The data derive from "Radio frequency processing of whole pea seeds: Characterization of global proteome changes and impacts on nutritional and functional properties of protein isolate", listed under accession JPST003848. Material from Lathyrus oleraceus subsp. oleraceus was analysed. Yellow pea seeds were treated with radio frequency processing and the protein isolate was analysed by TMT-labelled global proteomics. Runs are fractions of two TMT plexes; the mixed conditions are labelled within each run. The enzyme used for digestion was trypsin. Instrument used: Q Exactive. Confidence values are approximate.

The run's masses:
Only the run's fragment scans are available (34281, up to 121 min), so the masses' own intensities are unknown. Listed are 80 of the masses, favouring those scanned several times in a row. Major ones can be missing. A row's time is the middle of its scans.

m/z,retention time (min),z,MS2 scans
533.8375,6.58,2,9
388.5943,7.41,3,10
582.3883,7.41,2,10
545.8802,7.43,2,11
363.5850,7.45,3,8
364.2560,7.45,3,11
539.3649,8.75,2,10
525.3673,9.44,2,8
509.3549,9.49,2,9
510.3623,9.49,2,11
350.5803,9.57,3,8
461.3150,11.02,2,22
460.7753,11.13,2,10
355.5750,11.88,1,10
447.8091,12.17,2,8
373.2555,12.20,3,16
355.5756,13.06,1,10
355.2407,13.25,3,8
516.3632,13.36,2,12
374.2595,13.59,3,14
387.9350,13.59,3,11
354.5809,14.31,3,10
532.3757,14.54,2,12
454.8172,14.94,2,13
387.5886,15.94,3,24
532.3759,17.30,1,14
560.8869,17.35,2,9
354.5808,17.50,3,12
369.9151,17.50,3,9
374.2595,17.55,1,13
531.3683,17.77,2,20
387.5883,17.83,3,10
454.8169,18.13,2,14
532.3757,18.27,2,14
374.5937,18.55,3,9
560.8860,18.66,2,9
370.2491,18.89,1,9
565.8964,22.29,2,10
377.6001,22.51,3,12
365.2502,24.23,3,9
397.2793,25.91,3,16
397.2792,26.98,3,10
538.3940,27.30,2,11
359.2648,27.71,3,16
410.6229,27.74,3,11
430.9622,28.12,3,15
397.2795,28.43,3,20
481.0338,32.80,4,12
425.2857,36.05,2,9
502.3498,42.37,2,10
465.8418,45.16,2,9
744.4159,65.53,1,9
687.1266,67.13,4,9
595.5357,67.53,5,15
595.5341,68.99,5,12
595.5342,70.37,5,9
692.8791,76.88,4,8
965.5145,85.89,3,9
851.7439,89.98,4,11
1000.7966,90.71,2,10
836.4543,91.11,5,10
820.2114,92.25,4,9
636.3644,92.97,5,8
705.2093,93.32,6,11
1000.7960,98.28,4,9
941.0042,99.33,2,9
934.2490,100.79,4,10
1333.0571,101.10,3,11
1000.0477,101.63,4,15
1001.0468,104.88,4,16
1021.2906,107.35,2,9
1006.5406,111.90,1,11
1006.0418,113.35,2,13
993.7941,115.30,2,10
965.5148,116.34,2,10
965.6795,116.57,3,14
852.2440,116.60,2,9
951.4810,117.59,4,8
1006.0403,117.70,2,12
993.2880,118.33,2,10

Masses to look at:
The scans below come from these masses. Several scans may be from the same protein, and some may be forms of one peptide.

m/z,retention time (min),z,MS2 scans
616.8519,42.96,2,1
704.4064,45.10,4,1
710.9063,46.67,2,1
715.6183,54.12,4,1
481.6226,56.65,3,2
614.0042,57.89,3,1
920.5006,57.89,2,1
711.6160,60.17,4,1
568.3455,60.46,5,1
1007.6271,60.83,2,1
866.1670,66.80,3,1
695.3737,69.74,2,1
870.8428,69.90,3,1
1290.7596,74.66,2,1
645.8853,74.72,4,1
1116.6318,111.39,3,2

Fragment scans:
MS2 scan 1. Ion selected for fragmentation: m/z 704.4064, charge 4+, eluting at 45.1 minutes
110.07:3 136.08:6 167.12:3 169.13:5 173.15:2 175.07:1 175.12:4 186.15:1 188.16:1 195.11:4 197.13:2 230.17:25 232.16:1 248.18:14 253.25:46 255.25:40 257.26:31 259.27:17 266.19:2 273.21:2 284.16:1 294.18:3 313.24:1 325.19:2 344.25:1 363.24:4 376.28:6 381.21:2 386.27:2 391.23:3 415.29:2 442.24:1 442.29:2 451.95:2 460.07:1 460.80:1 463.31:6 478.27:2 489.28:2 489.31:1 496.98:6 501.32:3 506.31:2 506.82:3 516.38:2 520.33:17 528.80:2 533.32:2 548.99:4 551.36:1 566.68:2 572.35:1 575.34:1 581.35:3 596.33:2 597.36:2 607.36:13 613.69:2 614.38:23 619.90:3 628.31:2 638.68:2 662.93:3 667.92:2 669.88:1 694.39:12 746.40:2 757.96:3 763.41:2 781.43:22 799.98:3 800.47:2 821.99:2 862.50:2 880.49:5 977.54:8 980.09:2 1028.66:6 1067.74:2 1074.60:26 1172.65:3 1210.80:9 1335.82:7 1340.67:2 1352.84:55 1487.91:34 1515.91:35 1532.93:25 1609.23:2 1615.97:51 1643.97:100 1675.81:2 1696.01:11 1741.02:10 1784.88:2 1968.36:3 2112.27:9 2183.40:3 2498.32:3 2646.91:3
Peak identities: 376.28 y1 +K[+229.1629]; 463.31 y2 +S; 232.16 y2^2; 520.33 y3 +G; 607.36 y4 +S; 694.39 y5 +S; 781.43 y6 +S; 880.49 y7 +V; 977.54 y8 +P; 489.28 y8^2; 1074.60 y9 +P; 386.27 b1 +[+229.1629]-R; 614.38 b3 +LD; 1028.66 b5 +GK[+229.1629]; 619.90 b7^2 +PL; 1352.84 b8 +N; 1515.91 b9 +Y; 1643.97 b10 +Q; 1741.02 b11 +P; 763.41 y6-18; 528.80 y9-18^2; 597.36 b3-17; 1335.82 b8-17; 667.92 b8-18^2; 1487.91 a9; 1615.97 a10; 167.12 int(PP-28); 169.13 int(PV-28); 175.07 int(SS); 195.11 int(PP); 197.13 int(PV); 284.16 int(PVS); 294.18 int(PPV); 325.19 int(PLN); 381.21 int(PPVS); 391.23 int(PPPV); 415.29 int(GK[+229.1629]); 478.27 int(PPPVS); 136.08 imm(Y); 230.17 cleaved tag
Possible sequences:
#1 [+229.1629]-RLDGK[+229.1629]PLNYQPPPVSSSGSK[+229.1629] [99%]
From: Uncharacterized protein (KIW84_070281, A0A9D4VH50)

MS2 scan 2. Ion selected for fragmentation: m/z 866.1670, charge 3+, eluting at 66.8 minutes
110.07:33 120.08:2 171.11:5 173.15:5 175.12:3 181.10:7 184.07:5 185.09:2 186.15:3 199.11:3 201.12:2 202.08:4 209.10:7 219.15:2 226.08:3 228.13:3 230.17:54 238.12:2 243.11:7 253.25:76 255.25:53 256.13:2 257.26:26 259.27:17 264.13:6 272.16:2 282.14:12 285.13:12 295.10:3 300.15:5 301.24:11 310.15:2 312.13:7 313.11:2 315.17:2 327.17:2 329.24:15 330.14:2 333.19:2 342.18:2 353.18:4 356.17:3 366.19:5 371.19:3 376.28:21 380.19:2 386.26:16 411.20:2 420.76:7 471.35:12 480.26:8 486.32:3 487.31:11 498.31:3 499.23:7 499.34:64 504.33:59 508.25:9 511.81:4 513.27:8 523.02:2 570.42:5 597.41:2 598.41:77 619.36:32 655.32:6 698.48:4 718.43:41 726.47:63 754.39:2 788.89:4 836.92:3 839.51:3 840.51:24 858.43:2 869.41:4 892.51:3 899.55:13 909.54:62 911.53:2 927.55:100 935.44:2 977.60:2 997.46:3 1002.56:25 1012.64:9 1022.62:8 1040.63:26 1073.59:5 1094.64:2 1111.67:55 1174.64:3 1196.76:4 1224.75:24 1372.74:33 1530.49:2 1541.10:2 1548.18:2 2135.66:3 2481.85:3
Peak identities: 376.28 y1 +K[+229.1629]; 504.33 y2 +Q; 619.36 y3 +D; 718.43 y4 +V; 1002.56 y6 +HF; 1073.59 y7 +A; 1174.64 y8 +T; 1372.74 y10 +PT; 329.24 b1 +[+229.1629]-V; 386.26 b2 +G; 499.34 b3 +L; 598.41 b4 +V; 726.47 b5 +Q; 840.51 b6 +N; 927.55 b7 +S; 1040.63 b8 +I; 1111.67 b9 +A; 1224.75 b10 +L; 486.32 y2-18; 487.31 y2-17; 909.54 b7-18; 1022.62 b8-18; 1094.64 b9-17; 301.24 a1; 471.35 a3; 570.42 a4; 698.48 a5; 899.55 a7; 1012.64 a8; 1196.76 a10; 171.11 int(GL); 181.10 int(PT-18); 184.07 int(NS-18); 199.11 int(PT); 201.12 int(SI); 202.08 int(NS); 209.10 int(AH); 228.13 int(VQ); 243.11 int(QN); 272.16 int(SIA); 282.14 int(PTT-18); 285.13 int(HF); 300.15 int(PTT); 310.15 int(TAH); 312.13 int(QNS-18); 315.17 int(NSI); 330.14 int(QNS); 342.18 int(VQN); 356.17 int(AHF); 371.19 int(PTTA); 411.20 int(TTAH); 499.23 int(HFVD); 508.25 int(PTTAH); 655.32 int(PTTAHF); 110.07 imm(H); 120.08 imm(F); 230.17 cleaved tag
Possible sequences:
#1 [+229.1629]-VGLVQNSIALPTTAHFVDQK[+229.1629] [99%]
From: Beta-ureidopropionase (KIW84_072598, A0A9D4VLE3)

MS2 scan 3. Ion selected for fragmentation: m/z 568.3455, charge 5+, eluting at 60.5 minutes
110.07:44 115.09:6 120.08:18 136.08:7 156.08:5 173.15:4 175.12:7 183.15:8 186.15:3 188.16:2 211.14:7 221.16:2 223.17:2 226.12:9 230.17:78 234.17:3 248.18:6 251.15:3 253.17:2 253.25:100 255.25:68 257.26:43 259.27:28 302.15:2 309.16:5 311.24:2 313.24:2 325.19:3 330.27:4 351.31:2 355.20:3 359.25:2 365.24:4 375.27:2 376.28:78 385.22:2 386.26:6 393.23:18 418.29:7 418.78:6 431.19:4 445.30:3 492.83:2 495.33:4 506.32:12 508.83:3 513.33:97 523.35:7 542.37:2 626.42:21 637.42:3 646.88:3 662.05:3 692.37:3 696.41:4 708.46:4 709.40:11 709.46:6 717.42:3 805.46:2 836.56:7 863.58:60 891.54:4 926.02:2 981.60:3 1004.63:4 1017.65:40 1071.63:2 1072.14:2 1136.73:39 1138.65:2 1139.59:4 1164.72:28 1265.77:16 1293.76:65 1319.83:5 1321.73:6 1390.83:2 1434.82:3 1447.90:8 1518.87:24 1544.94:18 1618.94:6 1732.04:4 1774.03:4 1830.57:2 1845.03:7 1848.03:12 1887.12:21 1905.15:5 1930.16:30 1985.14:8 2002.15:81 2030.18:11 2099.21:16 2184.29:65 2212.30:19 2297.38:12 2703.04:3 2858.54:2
Peak identities: 376.28 y1 +K[+229.1629]; 513.33 y2 +H; 626.42 y3 +L; 836.56 y5 +PL; 418.78 y5^2; 1319.83 y9; 1447.90 y10 +Q; 1544.94 y11 +P; 393.23 b1 +[+229.1629]-Y; 506.32 b2 +L; 863.58 b3 +K[+229.1629]; 1017.65 b5 +PG; 1164.72 b6 +F; 1293.76 b7 +E; 1518.87 b9 +PQ; 1887.12 b12 +VIR; 2002.15 b13 +D; 2099.21 b14 +P; 2212.30 b15 +L; 359.25 y1-17; 495.33 y2-18; 1985.14 b13-17; 365.24 a1; 1136.73 a6; 1265.77 a7; 2184.29 a15; 183.15 int(PL-28); 211.14 int(PL); 226.12 int(PQ); 251.15 int(LH); 302.15 int(PGF); 325.19 int(PQV); 385.22 int(IRD); 431.19 int(PGFE); 709.40 int(PQVIRD); 110.07 imm(H); 120.08 imm(F); 136.08 imm(Y); 230.17 cleaved tag
Possible sequences:
#1 [+229.1629]-YLK[+229.1629]PGFEPQVIRDPLLHK[+229.1629] [99%]
From: Beta-ureidopropionase (KIW84_072598, A0A9D4VLE3)

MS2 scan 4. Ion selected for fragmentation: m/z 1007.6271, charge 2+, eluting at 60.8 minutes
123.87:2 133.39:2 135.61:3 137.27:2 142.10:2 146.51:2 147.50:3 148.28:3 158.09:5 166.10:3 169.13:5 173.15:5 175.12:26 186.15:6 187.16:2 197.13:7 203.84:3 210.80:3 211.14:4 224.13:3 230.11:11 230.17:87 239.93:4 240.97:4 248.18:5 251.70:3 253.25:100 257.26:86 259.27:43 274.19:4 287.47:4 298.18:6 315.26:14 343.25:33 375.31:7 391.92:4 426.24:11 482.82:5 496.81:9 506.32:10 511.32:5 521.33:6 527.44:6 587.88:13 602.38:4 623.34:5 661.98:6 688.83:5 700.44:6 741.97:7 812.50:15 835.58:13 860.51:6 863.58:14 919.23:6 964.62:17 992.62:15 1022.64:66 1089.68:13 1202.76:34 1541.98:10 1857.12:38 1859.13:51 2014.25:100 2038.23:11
Peak identities: 175.12 y1 +R; 274.19 y2 +V; 812.50 y7; 1022.64 y9 +PI; 343.25 b1 +[+229.1629]-L; 506.32 b2 +Y; 863.58 b3 +K[+229.1629]; 992.62 b4 +E; 1089.68 b5 +P; 1202.76 b6 +I; 158.09 y1-17; 315.26 a1; 835.58 a3; 964.62 a4; 2014.25 p; 298.18 int(PVT); 426.24 int(PVTQ); 230.17 cleaved tag
Possible sequences:
#1 [+229.1629]-LYK[+229.1629]EPIPVTQLVR [99%]
From: Proteasome subunit alpha type (KIW84_010262, A0A9D4YJD4)

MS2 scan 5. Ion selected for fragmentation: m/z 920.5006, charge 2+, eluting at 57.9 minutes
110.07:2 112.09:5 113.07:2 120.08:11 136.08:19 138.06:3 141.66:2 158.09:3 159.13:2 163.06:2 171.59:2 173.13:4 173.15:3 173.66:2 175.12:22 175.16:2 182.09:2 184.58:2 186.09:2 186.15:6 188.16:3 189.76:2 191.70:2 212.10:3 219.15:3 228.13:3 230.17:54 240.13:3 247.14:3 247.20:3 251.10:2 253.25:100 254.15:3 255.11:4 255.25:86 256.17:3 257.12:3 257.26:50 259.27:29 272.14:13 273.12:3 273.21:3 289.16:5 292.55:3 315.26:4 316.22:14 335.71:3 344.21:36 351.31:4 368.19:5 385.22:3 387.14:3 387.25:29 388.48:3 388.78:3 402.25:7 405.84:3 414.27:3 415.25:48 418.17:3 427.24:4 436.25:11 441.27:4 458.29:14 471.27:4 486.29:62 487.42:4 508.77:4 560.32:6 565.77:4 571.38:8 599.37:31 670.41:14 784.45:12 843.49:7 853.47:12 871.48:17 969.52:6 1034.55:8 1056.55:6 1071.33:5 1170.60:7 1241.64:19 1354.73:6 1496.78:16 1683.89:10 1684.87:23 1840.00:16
Peak identities: 175.12 y1 +R; 289.16 y2 +N; 402.25 y3 +I; 560.32 y5 +AS; 969.52 y8 +YFV; 1056.55 y9 +S; 1170.60 y10 +N; 1241.64 y11 +A; 1354.73 y12 +I; 1496.78 y14 +AA; 344.21 b1 +[+229.1629]-N; 415.25 b2 +A; 486.29 b3 +A; 599.37 b4 +I; 670.41 b5 +A; 784.45 b6 +N; 871.48 b7 +S; 1034.55 b8 +Y; 158.09 y1-17; 272.14 y2-17; 385.22 y3-17; 471.27 y4-18; 853.47 b7-18; 316.22 a1; 387.25 a2; 458.29 a3; 571.38 a4; 843.49 a7; 1840.00 p; 186.09 int(AN); 219.15 int(FV-28); 228.13 int(IN); 247.14 int(FV); 251.10 int(SY); 255.11 int(ANS-18); 256.17 int(AAI); 273.12 int(ANS); 112.09 imm(R-17); 120.08 imm(F); 136.08 imm(Y); 230.17 cleaved tag
Possible sequences:
#1 [+229.1629]-NAAIANSYFVASINR [99%]
From: Beta-ureidopropionase (KIW84_072598, A0A9D4VLE3)

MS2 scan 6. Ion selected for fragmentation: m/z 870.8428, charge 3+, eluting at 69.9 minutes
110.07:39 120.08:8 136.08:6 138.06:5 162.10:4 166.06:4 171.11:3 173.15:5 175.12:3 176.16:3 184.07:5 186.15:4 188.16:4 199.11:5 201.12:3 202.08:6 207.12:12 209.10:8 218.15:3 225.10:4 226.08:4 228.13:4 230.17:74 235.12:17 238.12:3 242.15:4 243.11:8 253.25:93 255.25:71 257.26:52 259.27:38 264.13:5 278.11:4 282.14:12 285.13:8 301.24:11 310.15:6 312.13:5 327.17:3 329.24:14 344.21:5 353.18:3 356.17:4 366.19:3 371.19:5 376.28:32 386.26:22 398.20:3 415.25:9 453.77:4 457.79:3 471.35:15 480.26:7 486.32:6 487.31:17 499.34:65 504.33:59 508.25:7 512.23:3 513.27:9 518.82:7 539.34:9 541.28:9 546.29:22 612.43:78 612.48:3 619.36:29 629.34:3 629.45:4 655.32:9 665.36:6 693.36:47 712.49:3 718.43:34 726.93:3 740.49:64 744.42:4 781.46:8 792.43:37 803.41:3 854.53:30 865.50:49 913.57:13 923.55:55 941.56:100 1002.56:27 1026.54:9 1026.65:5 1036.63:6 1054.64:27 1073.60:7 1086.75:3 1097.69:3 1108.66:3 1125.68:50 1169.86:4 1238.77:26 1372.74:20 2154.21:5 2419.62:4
Peak identities: 376.28 y1 +K[+229.1629]; 504.33 y2 +Q; 619.36 y3 +D; 718.43 y4 +V; 865.50 y5 +F; 1002.56 y6 +H; 1073.60 y7 +A; 1372.74 y10 +PTT; 329.24 b1 +[+229.1629]-V; 386.26 b2 +G; 499.34 b3 +L; 612.43 b4 +I; 740.49 b5 +Q; 854.53 b6 +N; 941.56 b7 +S; 1054.64 b8 +I; 1125.68 b9 +A; 1238.77 b10 +L; 486.32 y2-18; 487.31 y2-17; 629.34 y9-18^2; 923.55 b7-18; 1036.63 b8-18; 1108.66 b9-17; 301.24 a1; 471.35 a3; 712.49 a5; 913.57 a7; 1026.65 a8; 1097.69 a9; 171.11 int(GL); 184.07 int(NS-18); 199.11 int(PT); 201.12 int(SI); 202.08 int(NS); 209.10 int(AH); 242.15 int(IQ); 243.11 int(QN); 285.13 int(HF); 310.15 int(TAH); 356.17 int(AHF); 371.19 int(PTTA); 508.25 int(PTTAH); 655.32 int(PTTAHF); 110.07 imm(H); 120.08 imm(F); 230.17 cleaved tag
Possible sequences:
#1 [+229.1629]-VGLIQNSIALPTTAHFVDQK[+229.1629] [99%]
From: a variant or close relative of Beta-ureidopropionase (KIW84_072598, A0A9D4VLE3)

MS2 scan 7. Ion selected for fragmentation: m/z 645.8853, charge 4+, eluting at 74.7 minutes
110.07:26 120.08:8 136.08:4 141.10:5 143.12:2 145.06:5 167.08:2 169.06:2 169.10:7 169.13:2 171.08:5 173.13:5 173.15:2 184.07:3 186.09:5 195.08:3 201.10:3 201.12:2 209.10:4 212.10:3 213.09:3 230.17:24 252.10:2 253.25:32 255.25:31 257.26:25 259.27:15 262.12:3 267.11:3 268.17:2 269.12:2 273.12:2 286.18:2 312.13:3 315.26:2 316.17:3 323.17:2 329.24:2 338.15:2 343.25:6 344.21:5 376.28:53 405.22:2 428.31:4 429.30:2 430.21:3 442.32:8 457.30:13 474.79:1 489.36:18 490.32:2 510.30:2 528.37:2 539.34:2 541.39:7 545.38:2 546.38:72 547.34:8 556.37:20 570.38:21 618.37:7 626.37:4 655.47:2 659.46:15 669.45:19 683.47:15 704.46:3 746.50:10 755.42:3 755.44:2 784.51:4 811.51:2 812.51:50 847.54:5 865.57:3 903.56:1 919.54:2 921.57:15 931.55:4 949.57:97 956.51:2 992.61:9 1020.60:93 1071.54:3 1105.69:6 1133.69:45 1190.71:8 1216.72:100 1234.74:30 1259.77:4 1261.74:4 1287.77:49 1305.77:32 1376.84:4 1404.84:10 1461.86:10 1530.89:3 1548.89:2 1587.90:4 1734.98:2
Peak identities: 376.28 y1 +K[+229.1629]; 489.36 y2 +I; 546.38 y3 +G; 659.46 y4 +L; 746.50 y5 +S; 847.54 y6 +T; 343.25 b1 +[+229.1629]-L; 442.32 b2 +V; 570.38 b3 +Q; 683.47 b4 +I; 812.51 b5 +E; 949.57 b6 +H; 1020.60 b7 +A; 1133.69 b8 +L; 1234.74 b9 +T; 1305.77 b10 +A; 1404.84 b11 +V; 1461.86 b12 +G; 1548.89 b13 +S; 528.37 y3-18; 931.55 b6-18; 1216.72 b9-18; 1287.77 b10-18; 1530.89 b13-18; 1587.90 b14-18; 315.26 a1; 655.47 a4; 784.51 a5; 921.57 a6; 992.61 a7; 1105.69 a8; 1376.84 a11; 145.06 int(GS); 173.13 int(SL-28); 186.09 int(GQ); 201.12 int(SL); 209.10 int(HA); 267.11 int(EH); 268.17 int(ALT-18); 273.12 int(SGQ); 286.18 int(ALT); 338.15 int(EHA); 110.07 imm(H); 230.17 cleaved tag
Possible sequences:
#1 [+229.1629]-LVQIEHALTAVGSGQTSLGIK[+229.1629] [99%]
From: Proteasome subunit alpha type (KIW84_010262, A0A9D4YJD4)

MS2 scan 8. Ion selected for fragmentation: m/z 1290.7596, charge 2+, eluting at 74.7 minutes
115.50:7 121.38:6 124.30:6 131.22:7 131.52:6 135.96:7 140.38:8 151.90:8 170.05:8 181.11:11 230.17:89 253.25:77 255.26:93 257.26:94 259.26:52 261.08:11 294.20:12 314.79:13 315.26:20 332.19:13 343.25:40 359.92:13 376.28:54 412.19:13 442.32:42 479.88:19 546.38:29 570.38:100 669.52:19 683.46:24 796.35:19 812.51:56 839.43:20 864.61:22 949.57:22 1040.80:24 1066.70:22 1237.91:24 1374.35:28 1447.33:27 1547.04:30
Same neutral mass as scan 7, at another charge and at about the same time. Recurring here: that scan's b1, b2, b3, b4, b5, b6, y1 and y3.
Peak identities: 376.28 y1 +K[+229.1629]; 546.38 y3 +GI; 343.25 b1 +[+229.1629]-L; 442.32 b2 +V; 570.38 b3 +Q; 683.46 b4 +I; 812.51 b5 +E; 949.57 b6 +H; 315.26 a1; 230.17 cleaved tag
Possible sequences:
#1 [+229.1629]-LVQIEHALTAVGSGQTSLGIK[+229.1629] [90%]
From: Proteasome subunit alpha type (KIW84_010262, A0A9D4YJD4)

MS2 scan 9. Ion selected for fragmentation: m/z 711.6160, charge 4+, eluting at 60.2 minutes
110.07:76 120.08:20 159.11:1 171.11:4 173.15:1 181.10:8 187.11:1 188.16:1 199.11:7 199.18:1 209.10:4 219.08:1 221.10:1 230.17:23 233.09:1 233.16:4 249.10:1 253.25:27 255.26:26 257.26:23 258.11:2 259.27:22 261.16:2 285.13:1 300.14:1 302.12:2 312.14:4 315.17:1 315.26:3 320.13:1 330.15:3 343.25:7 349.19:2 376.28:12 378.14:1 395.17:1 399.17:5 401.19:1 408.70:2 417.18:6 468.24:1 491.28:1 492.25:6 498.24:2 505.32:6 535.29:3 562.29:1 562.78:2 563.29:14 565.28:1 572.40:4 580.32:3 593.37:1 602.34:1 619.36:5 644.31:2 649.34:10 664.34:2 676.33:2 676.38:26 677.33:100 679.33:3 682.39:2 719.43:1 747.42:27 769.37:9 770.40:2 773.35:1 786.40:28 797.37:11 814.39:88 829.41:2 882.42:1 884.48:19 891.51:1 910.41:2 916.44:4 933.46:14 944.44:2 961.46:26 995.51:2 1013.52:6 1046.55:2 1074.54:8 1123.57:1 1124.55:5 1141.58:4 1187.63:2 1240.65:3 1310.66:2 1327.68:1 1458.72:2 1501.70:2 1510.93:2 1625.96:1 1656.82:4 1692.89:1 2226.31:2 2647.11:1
Peak identities: 376.28 y1 +K[+229.1629]; 505.32 y2 +E; 619.36 y3 +N; 676.38 y4 +G; 747.42 y5 +A; 884.48 y6 +H; 1013.52 y7 +E; 1141.58 y8 +Q; 1240.65 y9 +V; 1327.68 y10 +S; 664.34 y10^2; 1458.72 y11 +M; 1656.82 y13 +PT; 343.25 b1 +[+229.1629]-I; 492.25 b2 +C[+45.9877]; 563.29 b3 +A; 677.33 b4 +N; 814.39 b5 +H; 961.46 b6 +F; 1074.54 b7 +I; 1187.63 b8 +I; 602.34 y3-17; 995.51 y7-18; 1123.57 y8-18; 1124.55 y8-17; 562.29 y8-18^2; 562.78 y8-17^2; 1310.66 y10-17; 797.37 b5-17; 944.44 b6-17; 315.26 a1; 535.29 a3; 649.34 a4; 786.40 a5; 933.46 a6; 1046.55 a7; 159.11 int(SV-28); 171.11 int(PT-28); 181.10 int(PT-18); 187.11 int(SV); 199.11 int(PT); 209.10 int(HA); 219.08 int(MS); 233.09 int(TM); 233.16 int(FI-28); 258.11 int(QE); 261.16 int(FI); 285.13 int(HF); 302.12 int(TMS-18); 312.14 int(PTM-18); 315.17 int(SVQ); 320.13 int(TMS); 330.15 int(PTM); 395.17 int(QEH); 417.18 int(PTMS); 644.31 int(PTMSVQ); 110.07 imm(H); 120.08 imm(F); 230.17 cleaved tag
Possible sequences:
#1 [+229.1629]-IC[+45.9877]ANHFIIPTMSVQEHAGNEK[+229.1629] [90%]
From: Ran-binding protein 1 c (KIW84_065127, A0A9D4WEG6)

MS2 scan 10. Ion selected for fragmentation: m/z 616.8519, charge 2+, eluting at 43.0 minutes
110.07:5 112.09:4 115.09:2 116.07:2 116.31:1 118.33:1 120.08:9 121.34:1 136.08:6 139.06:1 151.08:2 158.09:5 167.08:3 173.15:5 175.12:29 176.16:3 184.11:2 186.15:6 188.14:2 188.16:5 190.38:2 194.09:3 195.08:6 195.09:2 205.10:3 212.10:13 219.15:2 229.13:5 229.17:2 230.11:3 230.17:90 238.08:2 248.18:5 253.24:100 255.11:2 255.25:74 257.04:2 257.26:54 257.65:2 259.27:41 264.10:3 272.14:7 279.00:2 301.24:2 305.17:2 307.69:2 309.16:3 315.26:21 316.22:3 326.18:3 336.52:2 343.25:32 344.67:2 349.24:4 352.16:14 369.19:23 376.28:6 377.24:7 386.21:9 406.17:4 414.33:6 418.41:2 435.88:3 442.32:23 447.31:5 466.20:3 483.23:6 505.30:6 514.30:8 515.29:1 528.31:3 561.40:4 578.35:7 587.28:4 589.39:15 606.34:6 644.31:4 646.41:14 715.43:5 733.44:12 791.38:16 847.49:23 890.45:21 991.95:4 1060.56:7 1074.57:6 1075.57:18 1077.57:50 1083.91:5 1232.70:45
Peak identities: 175.12 y1 +R; 386.21 y3 +PN; 587.28 y5 +SN; 644.31 y6 +G; 791.38 y7 +F; 890.45 y8 +V; 343.25 b1 +[+229.1629]-L; 442.32 b2 +V; 589.39 b3 +F; 646.41 b4 +G; 733.44 b5 +S; 847.49 b6 +N; 158.09 y1-17; 272.14 y2-17; 369.19 y3-17; 483.23 y4-17; 715.43 b5-18; 315.26 a1; 414.33 a2; 561.40 a3; 1232.70 p; 406.17 int(FGSN); 112.09 imm(R-17); 120.08 imm(F); 230.17 cleaved tag
Possible sequences:
#1 [+229.1629]-LVFGSNPNR [99%]
From: Uncharacterized protein (KIW84_070281, A0A9D4VH50)

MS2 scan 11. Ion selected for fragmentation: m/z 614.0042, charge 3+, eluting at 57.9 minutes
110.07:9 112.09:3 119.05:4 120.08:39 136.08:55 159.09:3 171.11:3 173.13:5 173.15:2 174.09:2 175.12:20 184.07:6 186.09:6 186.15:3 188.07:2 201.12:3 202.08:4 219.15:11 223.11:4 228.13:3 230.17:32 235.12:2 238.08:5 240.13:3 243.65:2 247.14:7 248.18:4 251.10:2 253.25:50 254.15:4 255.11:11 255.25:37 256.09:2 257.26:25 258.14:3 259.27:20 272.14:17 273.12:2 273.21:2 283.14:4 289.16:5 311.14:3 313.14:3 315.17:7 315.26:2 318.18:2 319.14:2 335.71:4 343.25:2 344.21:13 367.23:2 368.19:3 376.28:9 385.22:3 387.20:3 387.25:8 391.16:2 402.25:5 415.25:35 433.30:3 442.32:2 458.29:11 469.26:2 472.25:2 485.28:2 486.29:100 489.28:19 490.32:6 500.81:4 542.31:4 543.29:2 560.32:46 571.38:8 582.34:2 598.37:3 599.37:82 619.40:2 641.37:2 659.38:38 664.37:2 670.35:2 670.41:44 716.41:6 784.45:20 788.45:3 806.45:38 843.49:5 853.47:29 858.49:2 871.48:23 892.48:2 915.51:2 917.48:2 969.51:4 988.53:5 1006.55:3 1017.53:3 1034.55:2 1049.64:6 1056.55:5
The same neutral mass as scan 5, in a different charge state and at about the same time. Shared peaks include that scan's b7, b8, y1, y2, y3, y5, y8 and y9.
Peak identities: 175.12 y1 +R; 289.16 y2 +N; 402.25 y3 +I; 489.28 y4 +S; 560.32 y5 +A; 659.38 y6 +V; 806.45 y7 +F; 969.51 y8 +Y; 1056.55 y9 +S; 344.21 b1 +[+229.1629]-N; 415.25 b2 +A; 486.29 b3 +A; 599.37 b4 +I; 670.41 b5 +A; 784.45 b6 +N; 871.48 b7 +S; 1034.55 b8 +Y; 272.14 y2-17; 385.22 y3-17; 472.25 y4-17; 542.31 y5-18; 543.29 y5-17; 641.37 y6-18; 788.45 y7-18; 469.26 b3-17; 582.34 b4-17; 853.47 b7-18; 387.25 a2; 458.29 a3; 571.38 a4; 843.49 a7; 1006.55 a8; 171.11 int(VA); 173.13 int(SI-28); 174.09 int(NS-28); 184.07 int(NS-18); 186.09 int(AN); 201.12 int(SI); 202.08 int(NS); 219.15 int(FV-28); 223.11 int(SY-28); 228.13 int(IN); 240.13 int(VAS-18); 247.14 int(FV); 251.10 int(SY); 255.11 int(ANS-18); 258.14 int(VAS); 273.12 int(ANS); 283.14 int(YF-28); 311.14 int(YF); 315.17 int(SIN); 318.18 int(FVA); 112.09 imm(R-17); 120.08 imm(F); 136.08 imm(Y); 230.17 cleaved tag
Possible sequences:
#1 [+229.1629]-NAAIANSYFVASINR [99%]
From: Beta-ureidopropionase (KIW84_072598, A0A9D4VLE3)

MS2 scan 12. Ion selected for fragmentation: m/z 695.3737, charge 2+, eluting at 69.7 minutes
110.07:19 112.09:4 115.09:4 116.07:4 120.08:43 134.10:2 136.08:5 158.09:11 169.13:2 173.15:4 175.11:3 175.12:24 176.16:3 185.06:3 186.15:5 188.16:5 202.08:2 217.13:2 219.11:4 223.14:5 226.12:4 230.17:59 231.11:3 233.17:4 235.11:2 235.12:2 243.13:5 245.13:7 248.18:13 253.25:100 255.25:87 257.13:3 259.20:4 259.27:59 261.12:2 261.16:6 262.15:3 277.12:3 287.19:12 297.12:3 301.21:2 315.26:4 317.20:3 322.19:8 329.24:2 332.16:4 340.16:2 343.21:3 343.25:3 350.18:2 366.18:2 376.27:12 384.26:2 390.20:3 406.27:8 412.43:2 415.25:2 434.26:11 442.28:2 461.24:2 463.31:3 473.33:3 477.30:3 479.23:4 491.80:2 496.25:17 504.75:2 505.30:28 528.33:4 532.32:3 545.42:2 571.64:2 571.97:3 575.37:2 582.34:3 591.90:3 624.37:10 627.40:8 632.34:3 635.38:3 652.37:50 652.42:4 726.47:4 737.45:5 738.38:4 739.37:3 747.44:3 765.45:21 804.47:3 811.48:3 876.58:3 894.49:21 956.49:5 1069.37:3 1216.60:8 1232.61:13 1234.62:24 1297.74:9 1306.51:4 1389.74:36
Peak identities: 175.12 y1 +R; 262.15 y2 +S; 496.25 y4 +FS; 738.38 y6 +LE; 956.49 y8 +AF; 287.19 b1 +[+229.1629]-G; 434.26 b2 +F; 505.30 b3 +A; 652.37 b4 +F; 765.45 b5 +L; 894.49 b6 +E; 158.09 y1-17; 245.13 y2-17; 332.16 y3-17; 479.23 y4-17; 747.44 b5-18; 259.20 a1; 406.27 a2; 477.30 a3; 624.37 a4; 737.45 a5; 1389.74 p; 366.18 int(FAF); 390.20 int(FLE); 112.09 imm(R-17); 120.08 imm(F); 230.17 cleaved tag
Possible sequences:
#1 [+229.1629]-GFAFLEFSSR [99%]
From: RRM domain-containing protein (KIW84_046292, A0A9D4XKW7)

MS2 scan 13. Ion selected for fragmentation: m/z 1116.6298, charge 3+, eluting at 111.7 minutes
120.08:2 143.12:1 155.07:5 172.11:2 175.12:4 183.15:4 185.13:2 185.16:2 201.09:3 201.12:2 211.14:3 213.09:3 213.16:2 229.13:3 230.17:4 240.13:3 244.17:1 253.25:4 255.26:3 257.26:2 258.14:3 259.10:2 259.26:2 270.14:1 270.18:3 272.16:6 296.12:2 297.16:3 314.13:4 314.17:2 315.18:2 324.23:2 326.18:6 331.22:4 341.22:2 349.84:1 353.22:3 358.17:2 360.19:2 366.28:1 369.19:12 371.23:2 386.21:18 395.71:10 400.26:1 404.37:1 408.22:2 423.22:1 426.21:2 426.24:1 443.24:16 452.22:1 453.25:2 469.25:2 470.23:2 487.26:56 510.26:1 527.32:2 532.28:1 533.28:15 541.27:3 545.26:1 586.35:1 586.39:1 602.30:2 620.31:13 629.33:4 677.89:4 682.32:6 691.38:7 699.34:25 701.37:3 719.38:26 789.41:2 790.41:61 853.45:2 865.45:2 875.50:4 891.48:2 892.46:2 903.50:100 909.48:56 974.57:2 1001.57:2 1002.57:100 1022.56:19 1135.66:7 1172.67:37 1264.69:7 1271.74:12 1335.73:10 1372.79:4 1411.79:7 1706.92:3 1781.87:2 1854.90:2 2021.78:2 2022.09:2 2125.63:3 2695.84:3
Peak identities: 175.12 y1 +R; 386.21 y4 +PGG; 487.26 y5 +T; 699.34 y7 +PD; 909.48 y9 +PL; 1022.56 y10 +L; 1135.66 y11 +I; 1264.69 y12 +E; 1335.73 y13 +A; 1706.92 y17; 331.22 b1 +[+229.1629]-T; 533.28 b3 +SD; 620.31 b4 +S; 719.38 b5 +V; 790.41 b6 +A; 903.50 b7 +L; 1002.57 b8 +V; 1172.67 b10 +IG; 1271.74 b11 +V; 1372.79 b12 +T; 369.19 y4-17; 469.25 y5-18; 470.23 y5-17; 682.32 y7-17; 891.48 y9-18; 892.46 y9-17; 701.37 b5-18; 1411.79 b13-18; 691.38 a5; 875.50 a7; 974.57 a8; 183.15 int(LP-28); 185.13 int(AL); 185.16 int(LV-28); 201.09 int(AE); 201.12 int(VT); 211.14 int(LP); 213.09 int(PD); 213.16 int(LV); 240.13 int(SVA-18); 258.14 int(SVA); 259.10 int(GNS); 270.18 int(VIG); 272.16 int(TGI); 296.12 int(PDT-18); 314.13 int(PDT); 314.17 int(LAE); 324.23 int(ILP); 358.17 int(VGNS); 371.23 int(SVAL); 423.22 int(PLPD); 230.17 cleaved tag
Possible sequences:
#1 [+229.1629]-TSDSVALVIGVTGIVGNSLAEILPLPDTPGGR [99%]
From: Mitochondrial peripheral inner membrane protein (KIW84_051391, A0A9D4WPD0)

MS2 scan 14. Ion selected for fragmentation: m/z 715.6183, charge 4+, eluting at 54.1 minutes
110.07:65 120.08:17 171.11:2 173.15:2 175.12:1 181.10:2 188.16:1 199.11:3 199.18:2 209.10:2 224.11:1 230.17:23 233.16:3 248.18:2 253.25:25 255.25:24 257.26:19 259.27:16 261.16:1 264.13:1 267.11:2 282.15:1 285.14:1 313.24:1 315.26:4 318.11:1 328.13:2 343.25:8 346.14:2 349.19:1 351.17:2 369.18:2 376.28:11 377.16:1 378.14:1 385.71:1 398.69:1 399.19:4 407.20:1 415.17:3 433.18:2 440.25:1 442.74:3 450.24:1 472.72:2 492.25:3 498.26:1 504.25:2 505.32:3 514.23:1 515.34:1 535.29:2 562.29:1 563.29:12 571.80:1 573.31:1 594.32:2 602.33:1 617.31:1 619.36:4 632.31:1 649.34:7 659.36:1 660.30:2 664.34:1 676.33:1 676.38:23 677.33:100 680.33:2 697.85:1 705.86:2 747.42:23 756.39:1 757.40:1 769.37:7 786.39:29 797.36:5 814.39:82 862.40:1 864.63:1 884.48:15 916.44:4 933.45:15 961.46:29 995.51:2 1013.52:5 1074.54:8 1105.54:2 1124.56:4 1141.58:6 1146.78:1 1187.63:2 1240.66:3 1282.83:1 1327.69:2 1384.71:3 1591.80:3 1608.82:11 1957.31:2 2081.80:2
Relative to scan 9, the neutral mass is about 16.01 Da heavier. The peaks in common include that scan's y3, y4, y5, y6, y7, y8, y10 and y10^2.
Peak identities: 376.28 y1 +K[+229.1629]; 505.32 y2 +E; 619.36 y3 +N; 676.38 y4 +G; 747.42 y5 +A; 884.48 y6 +H; 442.74 y6^2; 1013.52 y7 +E; 1141.58 y8 +Q; 1327.69 y10 +SV; 664.34 y10^2; 343.25 b1 +[+229.1629]-I; 492.25 b2 +C[+45.9877]; 563.29 b3 +A; 677.33 b4 +N; 814.39 b5 +H; 961.46 b6 +F; 1074.54 b7 +I; 1187.63 b8 +I; 594.32 b8^2; 602.33 y3-17; 659.36 y4-17; 995.51 y7-18; 498.26 y7-18^2; 562.29 y8-18^2; 1608.82 y13-64; 660.30 b4-17; 797.36 b5-17; 398.69 b5-18^2; 399.19 b5-17^2; 472.72 b6-17^2; 315.26 a1; 535.29 a3; 649.34 a4; 786.39 a5; 171.11 int(PT-28); 181.10 int(PT-18); 199.11 int(PT); 209.10 int(HA); 233.16 int(FI-28); 261.16 int(FI); 267.11 int(EH); 285.14 int(HF); 328.13 int(PTM[+15.9949]-18); 346.14 int(PTM[+15.9949]); 433.18 int(PTM[+15.9949]S); 110.07 imm(H); 120.08 imm(F); 230.17 cleaved tag
Possible sequences:
#1 [+229.1629]-IC[+45.9877]ANHFIIPTM[+15.9949]SVQEHAGNEK[+229.1629] [90%]
From: Ran-binding protein 1 c (KIW84_065127, A0A9D4WEG6)

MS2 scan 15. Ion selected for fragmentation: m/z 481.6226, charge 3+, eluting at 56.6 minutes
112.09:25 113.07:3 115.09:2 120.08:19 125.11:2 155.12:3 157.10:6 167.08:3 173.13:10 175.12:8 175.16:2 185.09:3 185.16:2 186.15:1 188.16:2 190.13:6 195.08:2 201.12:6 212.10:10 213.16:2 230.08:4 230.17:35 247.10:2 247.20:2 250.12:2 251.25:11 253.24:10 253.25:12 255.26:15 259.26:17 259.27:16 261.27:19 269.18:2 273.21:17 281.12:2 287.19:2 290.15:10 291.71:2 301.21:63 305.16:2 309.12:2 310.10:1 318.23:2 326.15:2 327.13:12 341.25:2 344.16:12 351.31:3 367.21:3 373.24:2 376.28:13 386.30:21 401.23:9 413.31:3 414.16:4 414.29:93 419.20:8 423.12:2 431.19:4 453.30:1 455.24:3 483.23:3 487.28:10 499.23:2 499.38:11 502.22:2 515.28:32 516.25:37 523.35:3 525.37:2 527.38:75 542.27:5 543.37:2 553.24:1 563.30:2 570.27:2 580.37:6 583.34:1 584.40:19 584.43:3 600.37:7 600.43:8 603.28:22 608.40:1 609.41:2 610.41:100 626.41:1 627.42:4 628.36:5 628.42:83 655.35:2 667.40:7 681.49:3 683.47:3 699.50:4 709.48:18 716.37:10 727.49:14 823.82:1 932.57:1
Peak identities: 175.12 y1 +R; 290.15 y2 +D; 502.22 y4 +PD; 515.28 y9^2; 301.21 b1 +[+229.1629]-A; 414.29 b2 +I; 527.38 b3 +L; 628.42 b4 +T; 727.49 b5 +V; 610.41 b4-18; 709.48 b5-18; 273.21 a1; 386.30 a2; 499.38 a3; 600.43 a4; 699.50 a5; 173.13 int(TV-28); 185.16 int(VL-28); 201.12 int(TV); 213.16 int(VL); 112.09 imm(R-17); 230.17 cleaved tag
Possible sequences:
#1 [+229.1629]-AILTVLTPDDR [75%]

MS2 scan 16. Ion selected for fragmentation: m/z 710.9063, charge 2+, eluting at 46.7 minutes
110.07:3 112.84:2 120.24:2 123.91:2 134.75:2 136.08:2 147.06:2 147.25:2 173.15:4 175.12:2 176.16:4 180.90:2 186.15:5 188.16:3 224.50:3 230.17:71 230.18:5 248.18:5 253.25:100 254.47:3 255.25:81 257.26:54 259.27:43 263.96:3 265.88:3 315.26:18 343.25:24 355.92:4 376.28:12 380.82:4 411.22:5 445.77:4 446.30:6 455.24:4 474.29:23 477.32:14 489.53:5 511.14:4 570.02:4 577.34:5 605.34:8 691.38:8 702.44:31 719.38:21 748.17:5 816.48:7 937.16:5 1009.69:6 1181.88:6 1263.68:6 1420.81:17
Peak identities: 376.28 y1 +K[+229.1629]; 477.32 y2 +T; 702.44 y4 +PQ; 816.48 y5 +N; 343.25 b1 +[+229.1629]-L; 474.29 b2 +M; 605.34 b3 +M; 719.38 b4 +N; 315.26 a1; 446.30 a2; 577.34 a3; 691.38 a4; 1420.81 p; 230.17 cleaved tag
Possible sequences:
#1 [+229.1629]-LMMNPQTK[+229.1629] [99%]
From: RRM domain-containing protein (KIW84_046292, A0A9D4XKW7)

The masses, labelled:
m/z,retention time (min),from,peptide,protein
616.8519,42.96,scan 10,[+229.1629]-LVFGSNPNR,Uncharacterized protein (A0A9D4VH50)
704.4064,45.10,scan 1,[+229.1629]-RLDGK[+229.1629]PLNYQPPPVSSSGSK[+229.1629],Uncharacterized protein (A0A9D4VH50)
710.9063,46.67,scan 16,[+229.1629]-LMMNPQTK[+229.1629],RRM domain-containing protein (A0A9D4XKW7)
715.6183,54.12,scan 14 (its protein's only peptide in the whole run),[+229.1629]-IC[+45.9877]ANHFIIPTM[+15.9949]SVQEHAGNEK[+229.1629],Ran-binding protein 1 c (A0A9D4WEG6) (rests on one peptide)
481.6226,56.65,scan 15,[+229.1629]-AILTVLTPDDR (uncertain),-
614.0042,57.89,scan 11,[+229.1629]-NAAIANSYFVASINR,Beta-ureidopropionase (A0A9D4VLE3)
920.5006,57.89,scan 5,[+229.1629]-NAAIANSYFVASINR,Beta-ureidopropionase (A0A9D4VLE3)
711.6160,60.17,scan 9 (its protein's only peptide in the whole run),[+229.1629]-IC[+45.9877]ANHFIIPTMSVQEHAGNEK[+229.1629],Ran-binding protein 1 c (A0A9D4WEG6) (rests on one peptide)
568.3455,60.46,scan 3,[+229.1629]-YLK[+229.1629]PGFEPQVIRDPLLHK[+229.1629],Beta-ureidopropionase (A0A9D4VLE3)
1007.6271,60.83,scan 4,[+229.1629]-LYK[+229.1629]EPIPVTQLVR,Proteasome subunit alpha type (A0A9D4YJD4)
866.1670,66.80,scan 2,[+229.1629]-VGLVQNSIALPTTAHFVDQK[+229.1629],Beta-ureidopropionase (A0A9D4VLE3)
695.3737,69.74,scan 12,[+229.1629]-GFAFLEFSSR,RRM domain-containing protein (A0A9D4XKW7)
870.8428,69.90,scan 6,[+229.1629]-VGLIQNSIALPTTAHFVDQK[+229.1629],a variant or close relative of Beta-ureidopropionase (A0A9D4VLE3)
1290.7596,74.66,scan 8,[+229.1629]-LVQIEHALTAVGSGQTSLGIK[+229.1629],Proteasome subunit alpha type (A0A9D4YJD4)
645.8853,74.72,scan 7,[+229.1629]-LVQIEHALTAVGSGQTSLGIK[+229.1629],Proteasome subunit alpha type (A0A9D4YJD4)
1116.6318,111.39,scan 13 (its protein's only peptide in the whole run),[+229.1629]-TSDSVALVIGVTGIVGNSLAEILPLPDTPGGR,Mitochondrial peripheral inner membrane protein (A0A9D4WPD0) (rests on one peptide)

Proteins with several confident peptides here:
- Scans 1 and 10: 2 peptides of Uncharacterized protein (KIW84_070281, A0A9D4VH50). These scans cover residues 226-245 and 275-283 of its 321 residues.
- Scans 2, 3, 5, 6 and 11: 4 peptides of Beta-ureidopropionase (KIW84_072598, A0A9D4VLE3) or of its close relatives.
- Scans 4, 7 and 8: 2 peptides of Proteasome subunit alpha type (KIW84_010262, A0A9D4YJD4). These scans cover residues 19-39 and 100-112 of its 235 residues.
- Scans 12 and 16: 2 peptides of RRM domain-containing protein (KIW84_046292, A0A9D4XKW7). These scans cover residues 247-254 and 341-350 of its 800 residues.